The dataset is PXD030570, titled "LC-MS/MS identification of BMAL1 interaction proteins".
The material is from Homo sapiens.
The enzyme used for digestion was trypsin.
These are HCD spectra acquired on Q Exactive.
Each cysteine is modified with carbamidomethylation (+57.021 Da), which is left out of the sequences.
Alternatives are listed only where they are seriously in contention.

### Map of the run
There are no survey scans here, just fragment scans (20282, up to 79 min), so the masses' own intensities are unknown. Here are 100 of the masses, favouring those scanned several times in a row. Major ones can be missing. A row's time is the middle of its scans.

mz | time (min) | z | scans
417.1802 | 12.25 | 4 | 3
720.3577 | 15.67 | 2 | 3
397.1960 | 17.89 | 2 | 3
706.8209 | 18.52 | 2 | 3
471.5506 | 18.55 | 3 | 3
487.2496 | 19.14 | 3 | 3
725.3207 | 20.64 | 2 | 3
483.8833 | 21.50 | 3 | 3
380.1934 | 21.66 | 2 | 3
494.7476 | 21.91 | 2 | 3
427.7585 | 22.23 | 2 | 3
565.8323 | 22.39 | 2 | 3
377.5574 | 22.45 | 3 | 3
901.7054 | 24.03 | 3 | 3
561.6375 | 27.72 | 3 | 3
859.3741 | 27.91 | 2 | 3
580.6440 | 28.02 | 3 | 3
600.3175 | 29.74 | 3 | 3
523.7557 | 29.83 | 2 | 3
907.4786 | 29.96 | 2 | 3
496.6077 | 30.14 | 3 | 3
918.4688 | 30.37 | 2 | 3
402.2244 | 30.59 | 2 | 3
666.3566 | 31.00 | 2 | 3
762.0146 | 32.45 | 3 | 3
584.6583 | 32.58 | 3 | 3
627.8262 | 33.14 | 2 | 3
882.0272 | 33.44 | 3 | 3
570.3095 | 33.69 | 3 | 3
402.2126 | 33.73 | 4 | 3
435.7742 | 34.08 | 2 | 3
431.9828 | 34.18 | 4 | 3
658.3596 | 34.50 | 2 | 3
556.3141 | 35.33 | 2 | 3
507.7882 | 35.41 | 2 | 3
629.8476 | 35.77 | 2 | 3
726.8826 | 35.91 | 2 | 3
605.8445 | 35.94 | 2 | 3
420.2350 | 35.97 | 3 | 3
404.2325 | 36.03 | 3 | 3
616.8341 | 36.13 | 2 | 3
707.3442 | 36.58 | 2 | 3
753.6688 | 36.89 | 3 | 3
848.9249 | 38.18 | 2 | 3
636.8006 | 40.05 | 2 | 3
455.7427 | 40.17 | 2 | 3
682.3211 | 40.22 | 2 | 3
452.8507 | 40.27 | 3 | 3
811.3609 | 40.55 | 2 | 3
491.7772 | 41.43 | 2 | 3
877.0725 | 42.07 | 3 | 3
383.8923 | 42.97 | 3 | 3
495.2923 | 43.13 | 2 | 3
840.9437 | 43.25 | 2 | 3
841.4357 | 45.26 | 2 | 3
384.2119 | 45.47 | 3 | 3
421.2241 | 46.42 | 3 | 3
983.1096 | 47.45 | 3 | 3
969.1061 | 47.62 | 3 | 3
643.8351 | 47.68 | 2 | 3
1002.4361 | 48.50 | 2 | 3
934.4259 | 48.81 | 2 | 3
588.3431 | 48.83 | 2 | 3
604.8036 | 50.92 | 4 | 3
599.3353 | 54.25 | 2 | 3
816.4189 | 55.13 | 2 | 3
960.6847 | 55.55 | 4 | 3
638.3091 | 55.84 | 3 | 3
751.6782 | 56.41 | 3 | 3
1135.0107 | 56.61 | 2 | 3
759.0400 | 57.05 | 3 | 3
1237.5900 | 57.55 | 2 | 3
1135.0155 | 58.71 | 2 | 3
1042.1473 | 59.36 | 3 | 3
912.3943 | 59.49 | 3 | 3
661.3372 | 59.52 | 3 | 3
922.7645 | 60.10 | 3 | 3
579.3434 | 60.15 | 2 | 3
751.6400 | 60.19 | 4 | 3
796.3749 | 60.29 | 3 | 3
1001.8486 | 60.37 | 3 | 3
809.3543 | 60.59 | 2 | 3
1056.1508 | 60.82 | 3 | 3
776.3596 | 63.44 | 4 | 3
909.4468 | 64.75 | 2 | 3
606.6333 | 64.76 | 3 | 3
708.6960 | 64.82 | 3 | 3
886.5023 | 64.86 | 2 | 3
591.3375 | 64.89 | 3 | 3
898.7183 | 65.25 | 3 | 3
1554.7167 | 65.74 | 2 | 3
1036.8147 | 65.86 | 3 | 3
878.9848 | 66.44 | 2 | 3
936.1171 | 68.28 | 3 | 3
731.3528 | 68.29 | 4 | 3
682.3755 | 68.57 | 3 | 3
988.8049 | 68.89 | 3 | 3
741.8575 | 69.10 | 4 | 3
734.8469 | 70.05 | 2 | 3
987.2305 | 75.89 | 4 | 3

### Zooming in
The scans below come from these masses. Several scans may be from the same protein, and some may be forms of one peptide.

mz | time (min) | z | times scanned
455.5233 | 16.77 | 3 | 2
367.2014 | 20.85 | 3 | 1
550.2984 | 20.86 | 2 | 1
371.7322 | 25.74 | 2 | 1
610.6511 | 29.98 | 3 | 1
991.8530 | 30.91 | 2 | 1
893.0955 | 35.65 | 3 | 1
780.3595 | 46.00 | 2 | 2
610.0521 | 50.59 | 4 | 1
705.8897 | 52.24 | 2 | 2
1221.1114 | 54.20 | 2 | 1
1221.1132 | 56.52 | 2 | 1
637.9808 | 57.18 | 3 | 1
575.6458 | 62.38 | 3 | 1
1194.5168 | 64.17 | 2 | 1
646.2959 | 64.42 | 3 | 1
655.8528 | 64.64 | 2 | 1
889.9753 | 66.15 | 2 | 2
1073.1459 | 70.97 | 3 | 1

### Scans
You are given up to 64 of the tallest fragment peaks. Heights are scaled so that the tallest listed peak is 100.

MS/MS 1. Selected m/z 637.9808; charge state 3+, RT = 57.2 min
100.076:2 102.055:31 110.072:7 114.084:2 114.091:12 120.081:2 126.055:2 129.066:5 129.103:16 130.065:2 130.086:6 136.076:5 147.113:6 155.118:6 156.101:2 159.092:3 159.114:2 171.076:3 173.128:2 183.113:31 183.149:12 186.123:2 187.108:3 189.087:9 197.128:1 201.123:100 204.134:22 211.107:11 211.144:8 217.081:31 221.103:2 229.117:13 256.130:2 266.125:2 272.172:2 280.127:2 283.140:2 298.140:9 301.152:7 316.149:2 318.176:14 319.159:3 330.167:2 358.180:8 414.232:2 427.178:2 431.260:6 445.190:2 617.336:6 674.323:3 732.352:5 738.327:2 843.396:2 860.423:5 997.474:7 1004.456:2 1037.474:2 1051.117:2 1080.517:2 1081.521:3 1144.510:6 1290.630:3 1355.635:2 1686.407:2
Candidates, best first: {"(ac)-SVSELPIM(ox)HQDWLNGK": "85%", "anything else": "15%"}
Fragment assignments: a1 at 102.055, immonium H at 110.072, y1-H2O at 129.103, y1-NH3 at 130.086, y1 at 147.113, immonium W at 159.092, internal LP-CO at 183.149, y2-H2O at 186.123, y2-NH3 at 187.108, internal SE-CO at 189.087, a2 at 201.123, y2 at 204.134, b2-H2O at 211.107, internal LP at 211.144, internal SE at 217.081, b2 at 229.117, internal HQ at 266.125, b3-H2O at 298.140, y3-NH3 at 301.152, b3 at 316.149, y3 at 318.176, internal SEL at 330.167, internal PIM(ox) at 358.180, y4-NH3 at 414.232, b4-H2O at 427.178, y4 at 431.260, b4 at 445.190, y5 at 617.336, y7-NH3 at 843.396, y7 at 860.423, y8 at 997.474, y9-CH4SO at 1080.517, y9 at 1144.510

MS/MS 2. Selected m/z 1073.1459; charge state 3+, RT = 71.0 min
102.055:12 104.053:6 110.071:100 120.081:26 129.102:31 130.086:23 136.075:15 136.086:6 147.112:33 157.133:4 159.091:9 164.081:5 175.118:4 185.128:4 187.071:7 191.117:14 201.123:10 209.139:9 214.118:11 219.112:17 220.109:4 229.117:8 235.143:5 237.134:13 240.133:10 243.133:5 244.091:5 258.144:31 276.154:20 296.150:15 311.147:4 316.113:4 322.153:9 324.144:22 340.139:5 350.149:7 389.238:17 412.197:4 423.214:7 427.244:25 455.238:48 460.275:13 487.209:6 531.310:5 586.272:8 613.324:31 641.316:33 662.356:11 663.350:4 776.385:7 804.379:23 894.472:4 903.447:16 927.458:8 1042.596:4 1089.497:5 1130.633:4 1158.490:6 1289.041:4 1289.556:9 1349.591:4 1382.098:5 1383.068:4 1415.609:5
Candidates, best first: {"AFVHWYVGEGMEEGEFSEAREDMAALEK": "90%"}
Fragment assignments: immonium E at 102.055, immonium M at 104.053, immonium H at 110.071, immonium F at 120.081, y1-H2O at 129.102, y1-NH3 at 130.086, immonium Y at 136.075, y1 at 147.112, internal AL-CO at 157.133, immonium W at 159.091, internal AL at 185.128, internal GE at 187.071, a2 at 191.117, internal VH-CO at 209.139, b2 at 219.112, internal VH at 237.134, internal LE at 243.133, internal GEG at 244.091, y2-H2O at 258.144, y2 at 276.154, internal HW-CO at 296.150, internal EEG at 316.113, internal WY-CO at 322.153, internal HW at 324.144, internal WY at 350.149, y3 at 389.238, internal VHW at 423.214, a4 at 427.244, b4 at 455.238, y4 at 460.275, internal HWY at 487.209, y5 at 531.310, internal VHWY at 586.272, a5 at 613.324, b5 at 641.316, y6 at 662.356, a6 at 776.385, b6 at 804.379, b7 at 903.447, y24²⁺ at 1382.098

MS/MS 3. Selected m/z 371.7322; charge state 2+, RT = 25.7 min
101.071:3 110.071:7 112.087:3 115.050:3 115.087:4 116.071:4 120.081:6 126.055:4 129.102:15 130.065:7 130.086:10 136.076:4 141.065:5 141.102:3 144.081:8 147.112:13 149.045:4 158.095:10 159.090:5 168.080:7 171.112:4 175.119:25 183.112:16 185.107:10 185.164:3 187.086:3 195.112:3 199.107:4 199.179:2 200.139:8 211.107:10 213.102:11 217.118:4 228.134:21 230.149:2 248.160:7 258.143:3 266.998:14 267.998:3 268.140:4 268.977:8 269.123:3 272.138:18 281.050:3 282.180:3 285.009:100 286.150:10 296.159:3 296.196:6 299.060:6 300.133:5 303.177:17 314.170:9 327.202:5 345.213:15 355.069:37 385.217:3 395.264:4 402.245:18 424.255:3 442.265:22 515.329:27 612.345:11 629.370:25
Candidates, best first: {"QVLGGLR": "60%", "anything else": "40%"}
Fragment assignments: a1 at 101.071, immonium R-NH3 at 112.087, y1-NH3 at 158.095, y1 at 175.119, a2 at 200.139, b2-NH3 at 211.107, b2 at 228.134, y4-NH3 at 385.217, y4 at 402.245, y5 at 515.329

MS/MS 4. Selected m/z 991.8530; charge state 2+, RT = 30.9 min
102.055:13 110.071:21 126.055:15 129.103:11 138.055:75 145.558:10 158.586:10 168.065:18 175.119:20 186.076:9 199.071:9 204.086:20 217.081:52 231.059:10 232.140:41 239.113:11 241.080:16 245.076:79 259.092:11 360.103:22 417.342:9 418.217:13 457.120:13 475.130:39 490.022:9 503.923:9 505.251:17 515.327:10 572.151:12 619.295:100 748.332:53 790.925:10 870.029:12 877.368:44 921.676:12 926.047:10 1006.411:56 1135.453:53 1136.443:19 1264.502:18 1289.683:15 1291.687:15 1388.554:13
Candidates, best first: {"DEDDDEEEEEEGGSWGR": "99%"}
Fragment assignments: immonium E at 102.055, y1 at 175.119, a2 at 217.081, internal DD at 231.059, y2 at 232.140, internal EE-H2O at 241.080, b2 at 245.076, internal EE at 259.092, b3 at 360.103, y3 at 418.217, b4-H2O at 457.120, b4 at 475.130, y4 at 505.251, b5-H2O at 572.151, y6 at 619.295, y7 at 748.332, y8 at 877.368, y9 at 1006.411, y10 at 1135.453, y11 at 1264.502

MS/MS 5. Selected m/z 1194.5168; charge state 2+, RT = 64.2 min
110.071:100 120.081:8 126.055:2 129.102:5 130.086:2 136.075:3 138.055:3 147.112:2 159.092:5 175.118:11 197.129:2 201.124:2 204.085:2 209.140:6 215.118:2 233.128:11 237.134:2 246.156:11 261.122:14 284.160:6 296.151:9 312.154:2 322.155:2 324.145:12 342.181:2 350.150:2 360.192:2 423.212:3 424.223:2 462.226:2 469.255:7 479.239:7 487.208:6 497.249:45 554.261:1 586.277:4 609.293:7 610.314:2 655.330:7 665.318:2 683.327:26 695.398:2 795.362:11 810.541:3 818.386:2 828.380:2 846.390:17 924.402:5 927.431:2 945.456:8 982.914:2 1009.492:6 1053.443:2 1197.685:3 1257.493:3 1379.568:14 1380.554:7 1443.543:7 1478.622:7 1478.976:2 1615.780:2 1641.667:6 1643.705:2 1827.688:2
Candidates, best first: {"(ac)-AFVHWYVGEGM(ox)EEGEFSEAR": "85%", "anything else": "15%"}
Fragment assignments: immonium H at 110.071, immonium F at 120.081, immonium Y at 136.075, immonium W at 159.092, y1 at 175.118, internal VH-CO at 209.140, a2 at 233.128, internal VH at 237.134, y2 at 246.156, b2 at 261.122, internal HW-CO at 296.151, internal WY-CO at 322.155, internal HW at 324.145, b3-H2O at 342.181, internal WY at 350.150, b3 at 360.192, internal VHW at 423.212, y4 at 462.226, a4 at 469.255, b4-H2O at 479.239, internal HWY at 487.208, b4 at 497.249, internal VHWY at 586.277, y5 at 609.293, a5 at 655.330, b5-H2O at 665.318, b5 at 683.327, y7 at 795.362, b6-H2O at 828.380, b6 at 846.390, y8 at 924.402, b7 at 945.456, y9 at 1053.443, y11 at 1257.493, y13-CH4SO at 1379.568, y13 at 1443.543

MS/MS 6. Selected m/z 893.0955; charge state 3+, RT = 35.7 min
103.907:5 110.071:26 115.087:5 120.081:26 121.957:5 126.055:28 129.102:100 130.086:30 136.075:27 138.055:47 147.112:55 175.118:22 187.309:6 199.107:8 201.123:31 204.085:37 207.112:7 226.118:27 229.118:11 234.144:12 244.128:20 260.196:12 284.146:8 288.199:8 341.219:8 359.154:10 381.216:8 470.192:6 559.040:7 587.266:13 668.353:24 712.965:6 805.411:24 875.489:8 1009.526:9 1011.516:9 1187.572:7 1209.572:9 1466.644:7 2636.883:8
Candidates, best first: no peptide assigned

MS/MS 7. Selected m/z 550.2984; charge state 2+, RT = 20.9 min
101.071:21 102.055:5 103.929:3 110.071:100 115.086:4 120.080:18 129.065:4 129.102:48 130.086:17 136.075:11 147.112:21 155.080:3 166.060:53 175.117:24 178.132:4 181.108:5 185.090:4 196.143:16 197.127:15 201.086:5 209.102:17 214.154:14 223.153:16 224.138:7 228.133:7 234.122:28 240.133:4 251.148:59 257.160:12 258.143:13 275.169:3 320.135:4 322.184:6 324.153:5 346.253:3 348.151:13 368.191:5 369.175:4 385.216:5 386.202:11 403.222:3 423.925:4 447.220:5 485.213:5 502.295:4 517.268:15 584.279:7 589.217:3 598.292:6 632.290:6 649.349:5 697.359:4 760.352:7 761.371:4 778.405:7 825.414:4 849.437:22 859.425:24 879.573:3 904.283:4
Candidates, best first: {"IHAEFVQQK": "99%"}
Fragment assignments: immonium Q at 101.071, immonium E at 102.055, immonium H at 110.071, immonium F at 120.080, y1-H2O at 129.102, y1-NH3 at 130.086, y1 at 147.112, internal HA-CO at 181.108, internal AE at 201.086, internal HA at 209.102, a2 at 223.153, internal VQ at 228.133, b2 at 251.148, y2-H2O at 257.160, y2-NH3 at 258.143, y2 at 275.169, b3 at 322.184, internal AEF at 348.151, y3-H2O at 385.216, y3-NH3 at 386.202, y3 at 403.222, internal AEFV at 447.220, internal HAEF at 485.213, y4 at 502.295, b5 at 598.292, b6 at 697.359, y6-NH3 at 761.371, y6 at 778.405, b7 at 825.414, y7 at 849.437
Further peaks fit a co-eluting peptide: QLVQDENVR (2+, m/z 550.79): y1 at 175.117, y4 at 517.268, y5 at 632.290, y6 at 760.352, y7 at 859.425

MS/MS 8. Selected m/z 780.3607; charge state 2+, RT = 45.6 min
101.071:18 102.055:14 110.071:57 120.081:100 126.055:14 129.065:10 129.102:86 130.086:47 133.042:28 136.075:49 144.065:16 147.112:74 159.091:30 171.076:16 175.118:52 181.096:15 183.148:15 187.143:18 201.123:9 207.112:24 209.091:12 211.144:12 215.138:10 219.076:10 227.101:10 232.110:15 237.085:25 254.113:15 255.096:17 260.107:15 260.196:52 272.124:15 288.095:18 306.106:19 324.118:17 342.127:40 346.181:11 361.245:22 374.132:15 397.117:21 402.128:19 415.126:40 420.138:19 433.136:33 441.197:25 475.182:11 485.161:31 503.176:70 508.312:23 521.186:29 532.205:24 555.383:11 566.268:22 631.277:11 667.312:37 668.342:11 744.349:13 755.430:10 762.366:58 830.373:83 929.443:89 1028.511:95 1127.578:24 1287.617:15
Candidates, best first: {"(ac)-ETCVVVYTGYGNR": "85%", "anything else": "15%"}
Fragment assignments: immonium E at 102.055, immonium C(cam) at 133.042, immonium Y at 136.075, a1 at 144.065, y1 at 175.118, b2-H2O at 255.096, y3 at 346.181, b3-H2O at 415.126, b3 at 433.136, b4 at 532.205, y5 at 566.268, b5 at 631.277, y6 at 667.312, y7 at 830.373, y8 at 929.443, y9 at 1028.511, y10 at 1127.578, y11 at 1287.617

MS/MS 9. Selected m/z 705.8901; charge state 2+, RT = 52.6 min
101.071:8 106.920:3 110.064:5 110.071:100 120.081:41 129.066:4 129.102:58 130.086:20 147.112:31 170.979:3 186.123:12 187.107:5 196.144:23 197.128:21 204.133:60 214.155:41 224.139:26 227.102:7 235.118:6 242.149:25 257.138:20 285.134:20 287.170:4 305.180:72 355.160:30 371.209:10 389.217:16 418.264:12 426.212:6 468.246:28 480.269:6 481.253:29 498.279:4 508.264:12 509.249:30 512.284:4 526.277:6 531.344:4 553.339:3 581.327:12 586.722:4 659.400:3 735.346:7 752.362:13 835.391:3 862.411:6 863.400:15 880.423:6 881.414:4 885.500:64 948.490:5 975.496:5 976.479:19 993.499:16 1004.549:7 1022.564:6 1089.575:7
Candidates, best first: {"QLFHPEQLITGK": "85%", "QIFHPEQLITGK": "10%"}
The I/L forms fit the peaks equally well.
Fragment assignments (best match): a1 at 101.071, immonium H at 110.071, immonium F at 120.081, y1-H2O at 129.102, y1-NH3 at 130.086, y1 at 147.112, y2-H2O at 186.123, y2-NH3 at 187.107, y2 at 204.133, a2 at 214.155, b2-H2O at 224.139, internal PE at 227.102, internal HP at 235.118, b2 at 242.149, internal FH-CO at 257.138, internal FH at 285.134, y3-H2O at 287.170, y3 at 305.180, internal PEQ at 355.160, b3-H2O at 371.209, b3 at 389.217, y4 at 418.264, internal PEQL at 468.246, a4 at 498.279, b4-H2O at 508.264, b4-NH3 at 509.249, b4 at 526.277, y5 at 531.344, internal PEQLI at 581.327, y6 at 659.400, b6-NH3 at 735.346, b6 at 752.362, b7-H2O at 862.411, b7-NH3 at 863.400, b7 at 880.423, y8 at 885.500, b8-H2O at 975.496, b8-NH3 at 976.479, b8 at 993.499, y9-H2O at 1004.549, y9 at 1022.564, b9-NH3 at 1089.575

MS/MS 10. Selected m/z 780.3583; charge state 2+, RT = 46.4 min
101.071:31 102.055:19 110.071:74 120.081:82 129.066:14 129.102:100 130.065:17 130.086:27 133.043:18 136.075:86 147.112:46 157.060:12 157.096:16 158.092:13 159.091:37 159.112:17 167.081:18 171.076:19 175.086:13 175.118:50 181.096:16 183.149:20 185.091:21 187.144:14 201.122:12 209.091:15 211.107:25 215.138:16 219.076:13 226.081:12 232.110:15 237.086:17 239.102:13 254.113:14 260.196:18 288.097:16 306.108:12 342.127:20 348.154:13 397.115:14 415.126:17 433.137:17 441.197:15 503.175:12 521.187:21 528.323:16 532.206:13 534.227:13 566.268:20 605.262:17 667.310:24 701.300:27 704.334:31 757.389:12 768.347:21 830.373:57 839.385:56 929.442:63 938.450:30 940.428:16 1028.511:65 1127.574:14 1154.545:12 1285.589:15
The same precursor as scan 8. Shared peaks include that scan's b4, y1, y5, y6, y7, y8, y9 and y10.
Candidates, best first: {"(ac)-ETCVVVYTGYGNR": "85%", "anything else": "15%"}
Fragment assignments: immonium E at 102.055, immonium C(cam) at 133.043, immonium Y at 136.075, y1-NH3 at 158.092, y1 at 175.118, b3-H2O at 415.126, b3 at 433.137, b4 at 532.206, y5 at 566.268, y6 at 667.310, y7 at 830.373, y8 at 929.442, y9 at 1028.511, y10 at 1127.574

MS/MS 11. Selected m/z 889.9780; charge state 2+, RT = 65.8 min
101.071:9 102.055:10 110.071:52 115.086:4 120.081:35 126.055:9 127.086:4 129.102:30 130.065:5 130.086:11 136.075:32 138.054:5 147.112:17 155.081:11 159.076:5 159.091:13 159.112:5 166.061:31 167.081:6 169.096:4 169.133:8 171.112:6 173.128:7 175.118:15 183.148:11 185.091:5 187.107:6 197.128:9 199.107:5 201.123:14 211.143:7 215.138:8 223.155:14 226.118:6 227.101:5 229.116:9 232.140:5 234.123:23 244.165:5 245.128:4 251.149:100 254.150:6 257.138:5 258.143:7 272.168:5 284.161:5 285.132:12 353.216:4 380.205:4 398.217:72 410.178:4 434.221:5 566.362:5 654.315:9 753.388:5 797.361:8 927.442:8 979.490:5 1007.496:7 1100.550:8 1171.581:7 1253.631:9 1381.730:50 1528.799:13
Candidates, best first: {"IHFPLATYAPVISAEK, carrying a sodium ion in place of a proton (+21.982 Da) at an undetermined site": "40%", "anything else": "60%"}
Fragment assignments: immonium H at 110.071, immonium F at 120.081, y1-H2O at 129.102, y1-NH3 at 130.086, immonium Y at 136.075, y1 at 147.112, internal SA at 159.076, internal AP at 169.096, internal PV-CO at 169.133, internal IS-CO at 173.128, internal PL-CO at 183.148, internal PV at 197.128, internal IS at 201.123, internal PL at 211.143, a2 at 223.155, internal FP at 245.128, b2 at 251.149, internal HF-CO at 257.138, internal HF at 285.132, b3-H2O at 380.205, b3 at 398.217, y10 at 1100.550, y11 at 1171.581, y13 at 1381.730, y14 at 1528.799

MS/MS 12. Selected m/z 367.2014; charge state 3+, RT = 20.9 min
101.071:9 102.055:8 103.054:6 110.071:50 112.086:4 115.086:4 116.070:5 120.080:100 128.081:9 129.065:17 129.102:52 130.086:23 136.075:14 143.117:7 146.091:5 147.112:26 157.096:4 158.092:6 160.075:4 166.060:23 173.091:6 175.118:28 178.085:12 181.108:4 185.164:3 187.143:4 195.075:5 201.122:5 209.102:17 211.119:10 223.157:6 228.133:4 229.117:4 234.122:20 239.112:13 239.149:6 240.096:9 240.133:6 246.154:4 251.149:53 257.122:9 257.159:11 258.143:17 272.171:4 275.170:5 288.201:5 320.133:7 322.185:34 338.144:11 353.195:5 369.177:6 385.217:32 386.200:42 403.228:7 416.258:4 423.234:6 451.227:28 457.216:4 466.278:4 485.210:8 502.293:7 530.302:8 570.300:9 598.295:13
Same neutral mass as scan 7, in a different charge state and at about the same time. Shared peaks include scan 7's b2, b3, b5, y1, y2, y3 and y4.
Candidates, best first: {"IHAEFVQQK": "99%"}
Fragment assignments: immonium Q at 101.071, immonium E at 102.055, immonium H at 110.071, immonium F at 120.080, y1-H2O at 129.102, y1-NH3 at 130.086, y1 at 147.112, internal HA-CO at 181.108, internal HA at 209.102, a2 at 223.157, internal VQ at 228.133, b2 at 251.149, internal QQ at 257.122, y2-H2O at 257.159, y2-NH3 at 258.143, y2 at 275.170, internal HAE-H2O at 320.133, b3 at 322.185, internal HAE at 338.144, y3-H2O at 385.217, y3-NH3 at 386.200, y3 at 403.228, a4 at 423.234, b4 at 451.227, internal HAEF at 485.210, y4 at 502.293, a5 at 570.300, b5 at 598.295

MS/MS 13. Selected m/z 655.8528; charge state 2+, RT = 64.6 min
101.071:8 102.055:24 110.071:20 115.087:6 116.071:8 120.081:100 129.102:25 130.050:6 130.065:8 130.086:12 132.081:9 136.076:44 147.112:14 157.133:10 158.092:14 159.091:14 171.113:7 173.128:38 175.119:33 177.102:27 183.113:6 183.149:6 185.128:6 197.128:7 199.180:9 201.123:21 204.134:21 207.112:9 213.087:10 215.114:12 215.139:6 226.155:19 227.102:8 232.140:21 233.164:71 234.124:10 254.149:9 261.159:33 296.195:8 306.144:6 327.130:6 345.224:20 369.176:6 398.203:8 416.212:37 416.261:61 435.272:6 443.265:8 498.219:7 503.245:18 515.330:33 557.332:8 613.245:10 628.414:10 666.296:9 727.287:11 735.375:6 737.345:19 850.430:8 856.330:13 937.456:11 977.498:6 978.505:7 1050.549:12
Candidates, best first: {"FILSIAYSPDGK": "99%"}
Fragment assignments: immonium F at 120.081, y1-H2O at 129.102, y1-NH3 at 130.086, immonium Y at 136.076, y1 at 147.112, internal IA-CO at 157.133, internal LS-CO at 173.128, internal LS-H2O at 183.113, internal IA at 185.128, internal LS at 201.123, y2 at 204.134, internal PD at 213.087, a2 at 233.164, b2 at 261.159, y7²⁺ at 369.176, y4-H2O at 398.203, y4 at 416.212, b4-H2O at 443.265, y5 at 503.245, y7 at 737.345, y8 at 850.430, y9 at 937.456, y10 at 1050.549

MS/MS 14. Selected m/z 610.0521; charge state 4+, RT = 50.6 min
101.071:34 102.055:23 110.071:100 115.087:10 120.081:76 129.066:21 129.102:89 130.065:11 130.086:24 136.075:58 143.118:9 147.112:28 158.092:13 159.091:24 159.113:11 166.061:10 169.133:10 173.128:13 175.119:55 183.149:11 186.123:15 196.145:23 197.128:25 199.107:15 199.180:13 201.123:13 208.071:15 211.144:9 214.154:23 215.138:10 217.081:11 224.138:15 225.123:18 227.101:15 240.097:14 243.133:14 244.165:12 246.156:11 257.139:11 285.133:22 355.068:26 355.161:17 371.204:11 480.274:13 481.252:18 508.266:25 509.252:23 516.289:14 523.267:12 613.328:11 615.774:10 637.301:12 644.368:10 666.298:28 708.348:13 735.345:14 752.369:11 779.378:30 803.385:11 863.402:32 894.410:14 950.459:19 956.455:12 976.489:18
Candidates, best first: {"QLFHPEQLITGKEDAANNYAR plus a sodium ion in place of a proton (+21.982 Da), site not determined": "90%"}
Fragment assignments: a1 at 101.071, immonium E at 102.055, immonium H at 110.071, immonium F at 120.081, immonium Y at 136.075, y1-NH3 at 158.092, y1 at 175.119, internal GK at 186.123, internal IT-H2O at 197.128, internal PE-CO at 199.107, a2 at 214.154, internal IT at 215.138, b2-H2O at 224.138, b2-NH3 at 225.123, internal PE at 227.101, y2 at 246.156, internal FH-CO at 257.139, internal FH at 285.133, internal PEQ at 355.161, b3-H2O at 371.204, b4-H2O at 508.266, b4-NH3 at 509.252, y4 at 523.267, y11²⁺ at 615.774, y5 at 637.301, y12²⁺ at 666.298, y6 at 708.348, b6-NH3 at 735.345, b6 at 752.369, y7 at 779.378, b7-NH3 at 863.402, y8 at 894.410, y17²⁺ at 956.455, b8-NH3 at 976.489

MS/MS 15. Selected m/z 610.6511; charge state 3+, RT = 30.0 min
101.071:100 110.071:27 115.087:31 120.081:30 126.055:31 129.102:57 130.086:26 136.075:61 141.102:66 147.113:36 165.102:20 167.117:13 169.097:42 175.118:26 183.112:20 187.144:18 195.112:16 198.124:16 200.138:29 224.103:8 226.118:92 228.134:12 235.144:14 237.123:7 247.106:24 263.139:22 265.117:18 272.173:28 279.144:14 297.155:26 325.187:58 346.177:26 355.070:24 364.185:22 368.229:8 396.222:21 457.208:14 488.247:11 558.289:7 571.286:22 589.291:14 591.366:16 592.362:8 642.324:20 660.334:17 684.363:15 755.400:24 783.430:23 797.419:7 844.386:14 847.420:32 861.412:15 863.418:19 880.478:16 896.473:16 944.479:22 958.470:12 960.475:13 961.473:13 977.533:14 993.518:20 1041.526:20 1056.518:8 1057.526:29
Candidates, best first: no peptide assigned

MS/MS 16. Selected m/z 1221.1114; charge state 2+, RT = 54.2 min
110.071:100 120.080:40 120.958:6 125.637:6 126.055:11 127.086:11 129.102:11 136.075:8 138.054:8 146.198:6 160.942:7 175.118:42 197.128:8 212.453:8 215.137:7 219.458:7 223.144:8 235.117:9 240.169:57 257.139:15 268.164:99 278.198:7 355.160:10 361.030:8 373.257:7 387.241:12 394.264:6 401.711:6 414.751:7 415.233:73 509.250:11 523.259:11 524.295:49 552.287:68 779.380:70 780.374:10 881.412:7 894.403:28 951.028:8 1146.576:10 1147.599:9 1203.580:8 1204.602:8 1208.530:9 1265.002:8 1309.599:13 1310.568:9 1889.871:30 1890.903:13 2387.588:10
Candidates, best first: {"(+26)-QLFHPEQLITGKEDAANNYAR": "40%", "anything else": "60%"}
Fragment assignments: immonium H at 110.071, immonium F at 120.080, a1 at 127.086, immonium Y at 136.075, y1 at 175.118, internal IT-H2O at 197.128, internal IT at 215.137, internal HP at 235.117, a2 at 240.169, b2 at 268.164, internal PEQ at 355.160, a3 at 387.241, b3 at 415.233, y4 at 523.259, a4 at 524.295, b4 at 552.287, y7 at 779.380, y8 at 894.403, y12 at 1309.599

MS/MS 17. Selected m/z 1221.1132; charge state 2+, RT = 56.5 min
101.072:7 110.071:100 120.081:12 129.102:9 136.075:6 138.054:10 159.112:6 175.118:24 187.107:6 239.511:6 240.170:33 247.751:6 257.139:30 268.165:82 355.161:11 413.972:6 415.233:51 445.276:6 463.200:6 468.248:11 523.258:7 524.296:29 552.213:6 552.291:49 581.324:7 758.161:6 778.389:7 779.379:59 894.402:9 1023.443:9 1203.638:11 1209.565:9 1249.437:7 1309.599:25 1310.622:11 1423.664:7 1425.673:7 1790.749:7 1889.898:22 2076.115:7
Against scan 14, this peptide measures about 4.03 Da heavier. The peaks in common include that scan's y1, y4, y7 and y8.
Candidates, best first: {"(+26)-QLFHPEQLITGKEDAANNYAR": "90%"}
Fragment assignments: immonium Q at 101.072, immonium H at 110.071, immonium F at 120.081, immonium Y at 136.075, y1 at 175.118, a2 at 240.170, b2 at 268.165, internal PEQ at 355.161, b3 at 415.233, y4 at 523.258, a4 at 524.296, b4 at 552.291, internal PEQLI at 581.324, b6 at 778.389, y7 at 779.379, y8 at 894.402, y9 at 1023.443, y12 at 1309.599, y17 at 1889.898

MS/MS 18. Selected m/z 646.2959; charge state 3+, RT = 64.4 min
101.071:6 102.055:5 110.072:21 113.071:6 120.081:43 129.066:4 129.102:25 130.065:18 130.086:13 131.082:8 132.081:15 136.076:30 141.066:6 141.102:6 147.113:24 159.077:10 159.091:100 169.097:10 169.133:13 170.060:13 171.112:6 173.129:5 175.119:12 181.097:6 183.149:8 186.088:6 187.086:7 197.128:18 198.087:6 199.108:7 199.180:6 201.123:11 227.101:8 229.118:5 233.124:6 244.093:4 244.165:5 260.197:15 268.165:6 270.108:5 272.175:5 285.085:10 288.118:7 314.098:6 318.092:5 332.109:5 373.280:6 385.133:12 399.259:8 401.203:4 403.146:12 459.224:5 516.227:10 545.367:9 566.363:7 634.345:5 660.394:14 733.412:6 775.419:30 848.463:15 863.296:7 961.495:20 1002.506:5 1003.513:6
Candidates, best first: {"GTGQSDDSDIWDDTALIK": "99%"}
Fragment assignments: immonium Q at 101.071, y1-H2O at 129.102, y1-NH3 at 130.086, a2 at 131.082, b2-H2O at 141.066, y1 at 147.113, b2 at 159.077, immonium W at 159.091, b3-H2O at 198.087, y2 at 260.197, internal DTA-H2O at 270.108, internal DTA at 288.118, internal DDT-H2O at 314.098, internal SDD at 318.092, internal DDT at 332.109, y3 at 373.280, internal TALI at 399.259, internal DTAL at 401.203, internal DDTA at 403.146, y5 at 545.367, y6 at 660.394, y7 at 775.419, b9 at 863.296, y8 at 961.495

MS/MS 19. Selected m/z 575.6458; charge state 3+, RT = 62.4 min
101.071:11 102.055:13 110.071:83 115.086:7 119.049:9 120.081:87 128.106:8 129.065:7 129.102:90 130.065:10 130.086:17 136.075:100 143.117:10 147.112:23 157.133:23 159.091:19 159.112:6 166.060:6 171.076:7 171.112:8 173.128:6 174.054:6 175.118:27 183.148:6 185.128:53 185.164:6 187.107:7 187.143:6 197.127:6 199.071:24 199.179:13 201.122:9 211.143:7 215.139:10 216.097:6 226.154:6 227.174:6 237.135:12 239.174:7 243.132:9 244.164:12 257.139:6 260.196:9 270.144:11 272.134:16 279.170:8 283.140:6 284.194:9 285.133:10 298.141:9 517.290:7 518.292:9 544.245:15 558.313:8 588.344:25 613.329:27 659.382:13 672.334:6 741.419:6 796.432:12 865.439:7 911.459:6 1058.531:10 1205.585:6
Candidates, best first: {"LAVVHFFDHASAALAR": "99%"}
Fragment assignments: immonium H at 110.071, immonium F at 120.081, a2 at 157.133, y1 at 175.118, b2 at 185.128, b3 at 284.194, y6 at 588.344, y7 at 659.382, y8 at 796.432, y9 at 911.459, y10 at 1058.531, y11 at 1205.585

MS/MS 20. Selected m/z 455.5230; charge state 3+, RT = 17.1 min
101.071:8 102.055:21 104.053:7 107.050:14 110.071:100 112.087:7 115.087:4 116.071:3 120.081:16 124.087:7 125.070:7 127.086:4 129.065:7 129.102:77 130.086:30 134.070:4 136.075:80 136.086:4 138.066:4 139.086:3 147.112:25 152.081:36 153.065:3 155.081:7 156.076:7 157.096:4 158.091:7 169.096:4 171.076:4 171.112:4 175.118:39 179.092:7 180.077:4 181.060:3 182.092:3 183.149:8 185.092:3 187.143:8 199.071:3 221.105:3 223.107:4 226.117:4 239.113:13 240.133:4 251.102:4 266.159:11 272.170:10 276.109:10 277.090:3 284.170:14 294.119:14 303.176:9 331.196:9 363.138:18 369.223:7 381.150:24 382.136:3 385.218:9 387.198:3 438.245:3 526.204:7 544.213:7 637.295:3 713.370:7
Candidates, best first: not identified

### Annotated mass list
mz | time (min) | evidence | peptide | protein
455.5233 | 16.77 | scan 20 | not assigned | -
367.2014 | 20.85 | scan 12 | IHAEFVQQK | TRIM21
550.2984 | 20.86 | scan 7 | IHAEFVQQK | TRIM21
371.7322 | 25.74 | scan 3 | QVLGGLR (uncertain) | -
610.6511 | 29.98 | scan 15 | not assigned | -
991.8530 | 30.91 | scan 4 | DEDDDEEEEEEGGSWGR | HAX1
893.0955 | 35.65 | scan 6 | not assigned | -
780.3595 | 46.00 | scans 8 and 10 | (ac)-ETCVVVYTGYGNR | SMN1
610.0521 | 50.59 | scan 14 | QLFHPEQLITGKEDAANNYAR + a sodium ion in place of a proton (+21.982 Da) (site open) | TUBA1A (or a close relative)
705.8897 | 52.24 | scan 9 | QLFHPEQLITGK | TUBA1A (or a close relative)
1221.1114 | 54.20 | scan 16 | (+26)-QLFHPEQLITGKEDAANNYAR (only a guess) | TUBA1A (or a close relative), if the peptide is right
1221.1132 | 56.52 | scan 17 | (+26)-QLFHPEQLITGKEDAANNYAR | TUBA1A (or a close relative)
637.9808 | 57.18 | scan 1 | (ac)-SVSELPIM(ox)HQDWLNGK | -
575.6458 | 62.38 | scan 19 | LAVVHFFDHASAALAR | MCM3AP
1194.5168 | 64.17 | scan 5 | (ac)-AFVHWYVGEGM(ox)EEGEFSEAR | TUBA1A (or a close relative)
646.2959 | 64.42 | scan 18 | GTGQSDDSDIWDDTALIK | SMN1
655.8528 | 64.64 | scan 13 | FILSIAYSPDGK | SKIC8
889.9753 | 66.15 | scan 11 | IHFPLATYAPVISAEK with a sodium ion in place of a proton (+21.982 Da) (unlocalised) (only a guess) | TUBA1A (or a close relative), if the peptide is right
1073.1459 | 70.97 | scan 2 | AFVHWYVGEGMEEGEFSEAREDMAALEK | TUBA1A (or a close relative)

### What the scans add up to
- Scans 2, 5, 9, 14 and 17: 4 peptides of Tubulin alpha-1A chain (TUBA1A, Q71U36). These scans cover residues 85-105 and 403-430 of its 451 residues. Each could also come from a close relative. Scans 11 and 16 may belong here too.
- Scans 8, 10 and 18: 2 peptides of Survival motor neuron protein (SMN1, Q16637). These scans cover residues 24-41 and 121-133 of its 294 residues.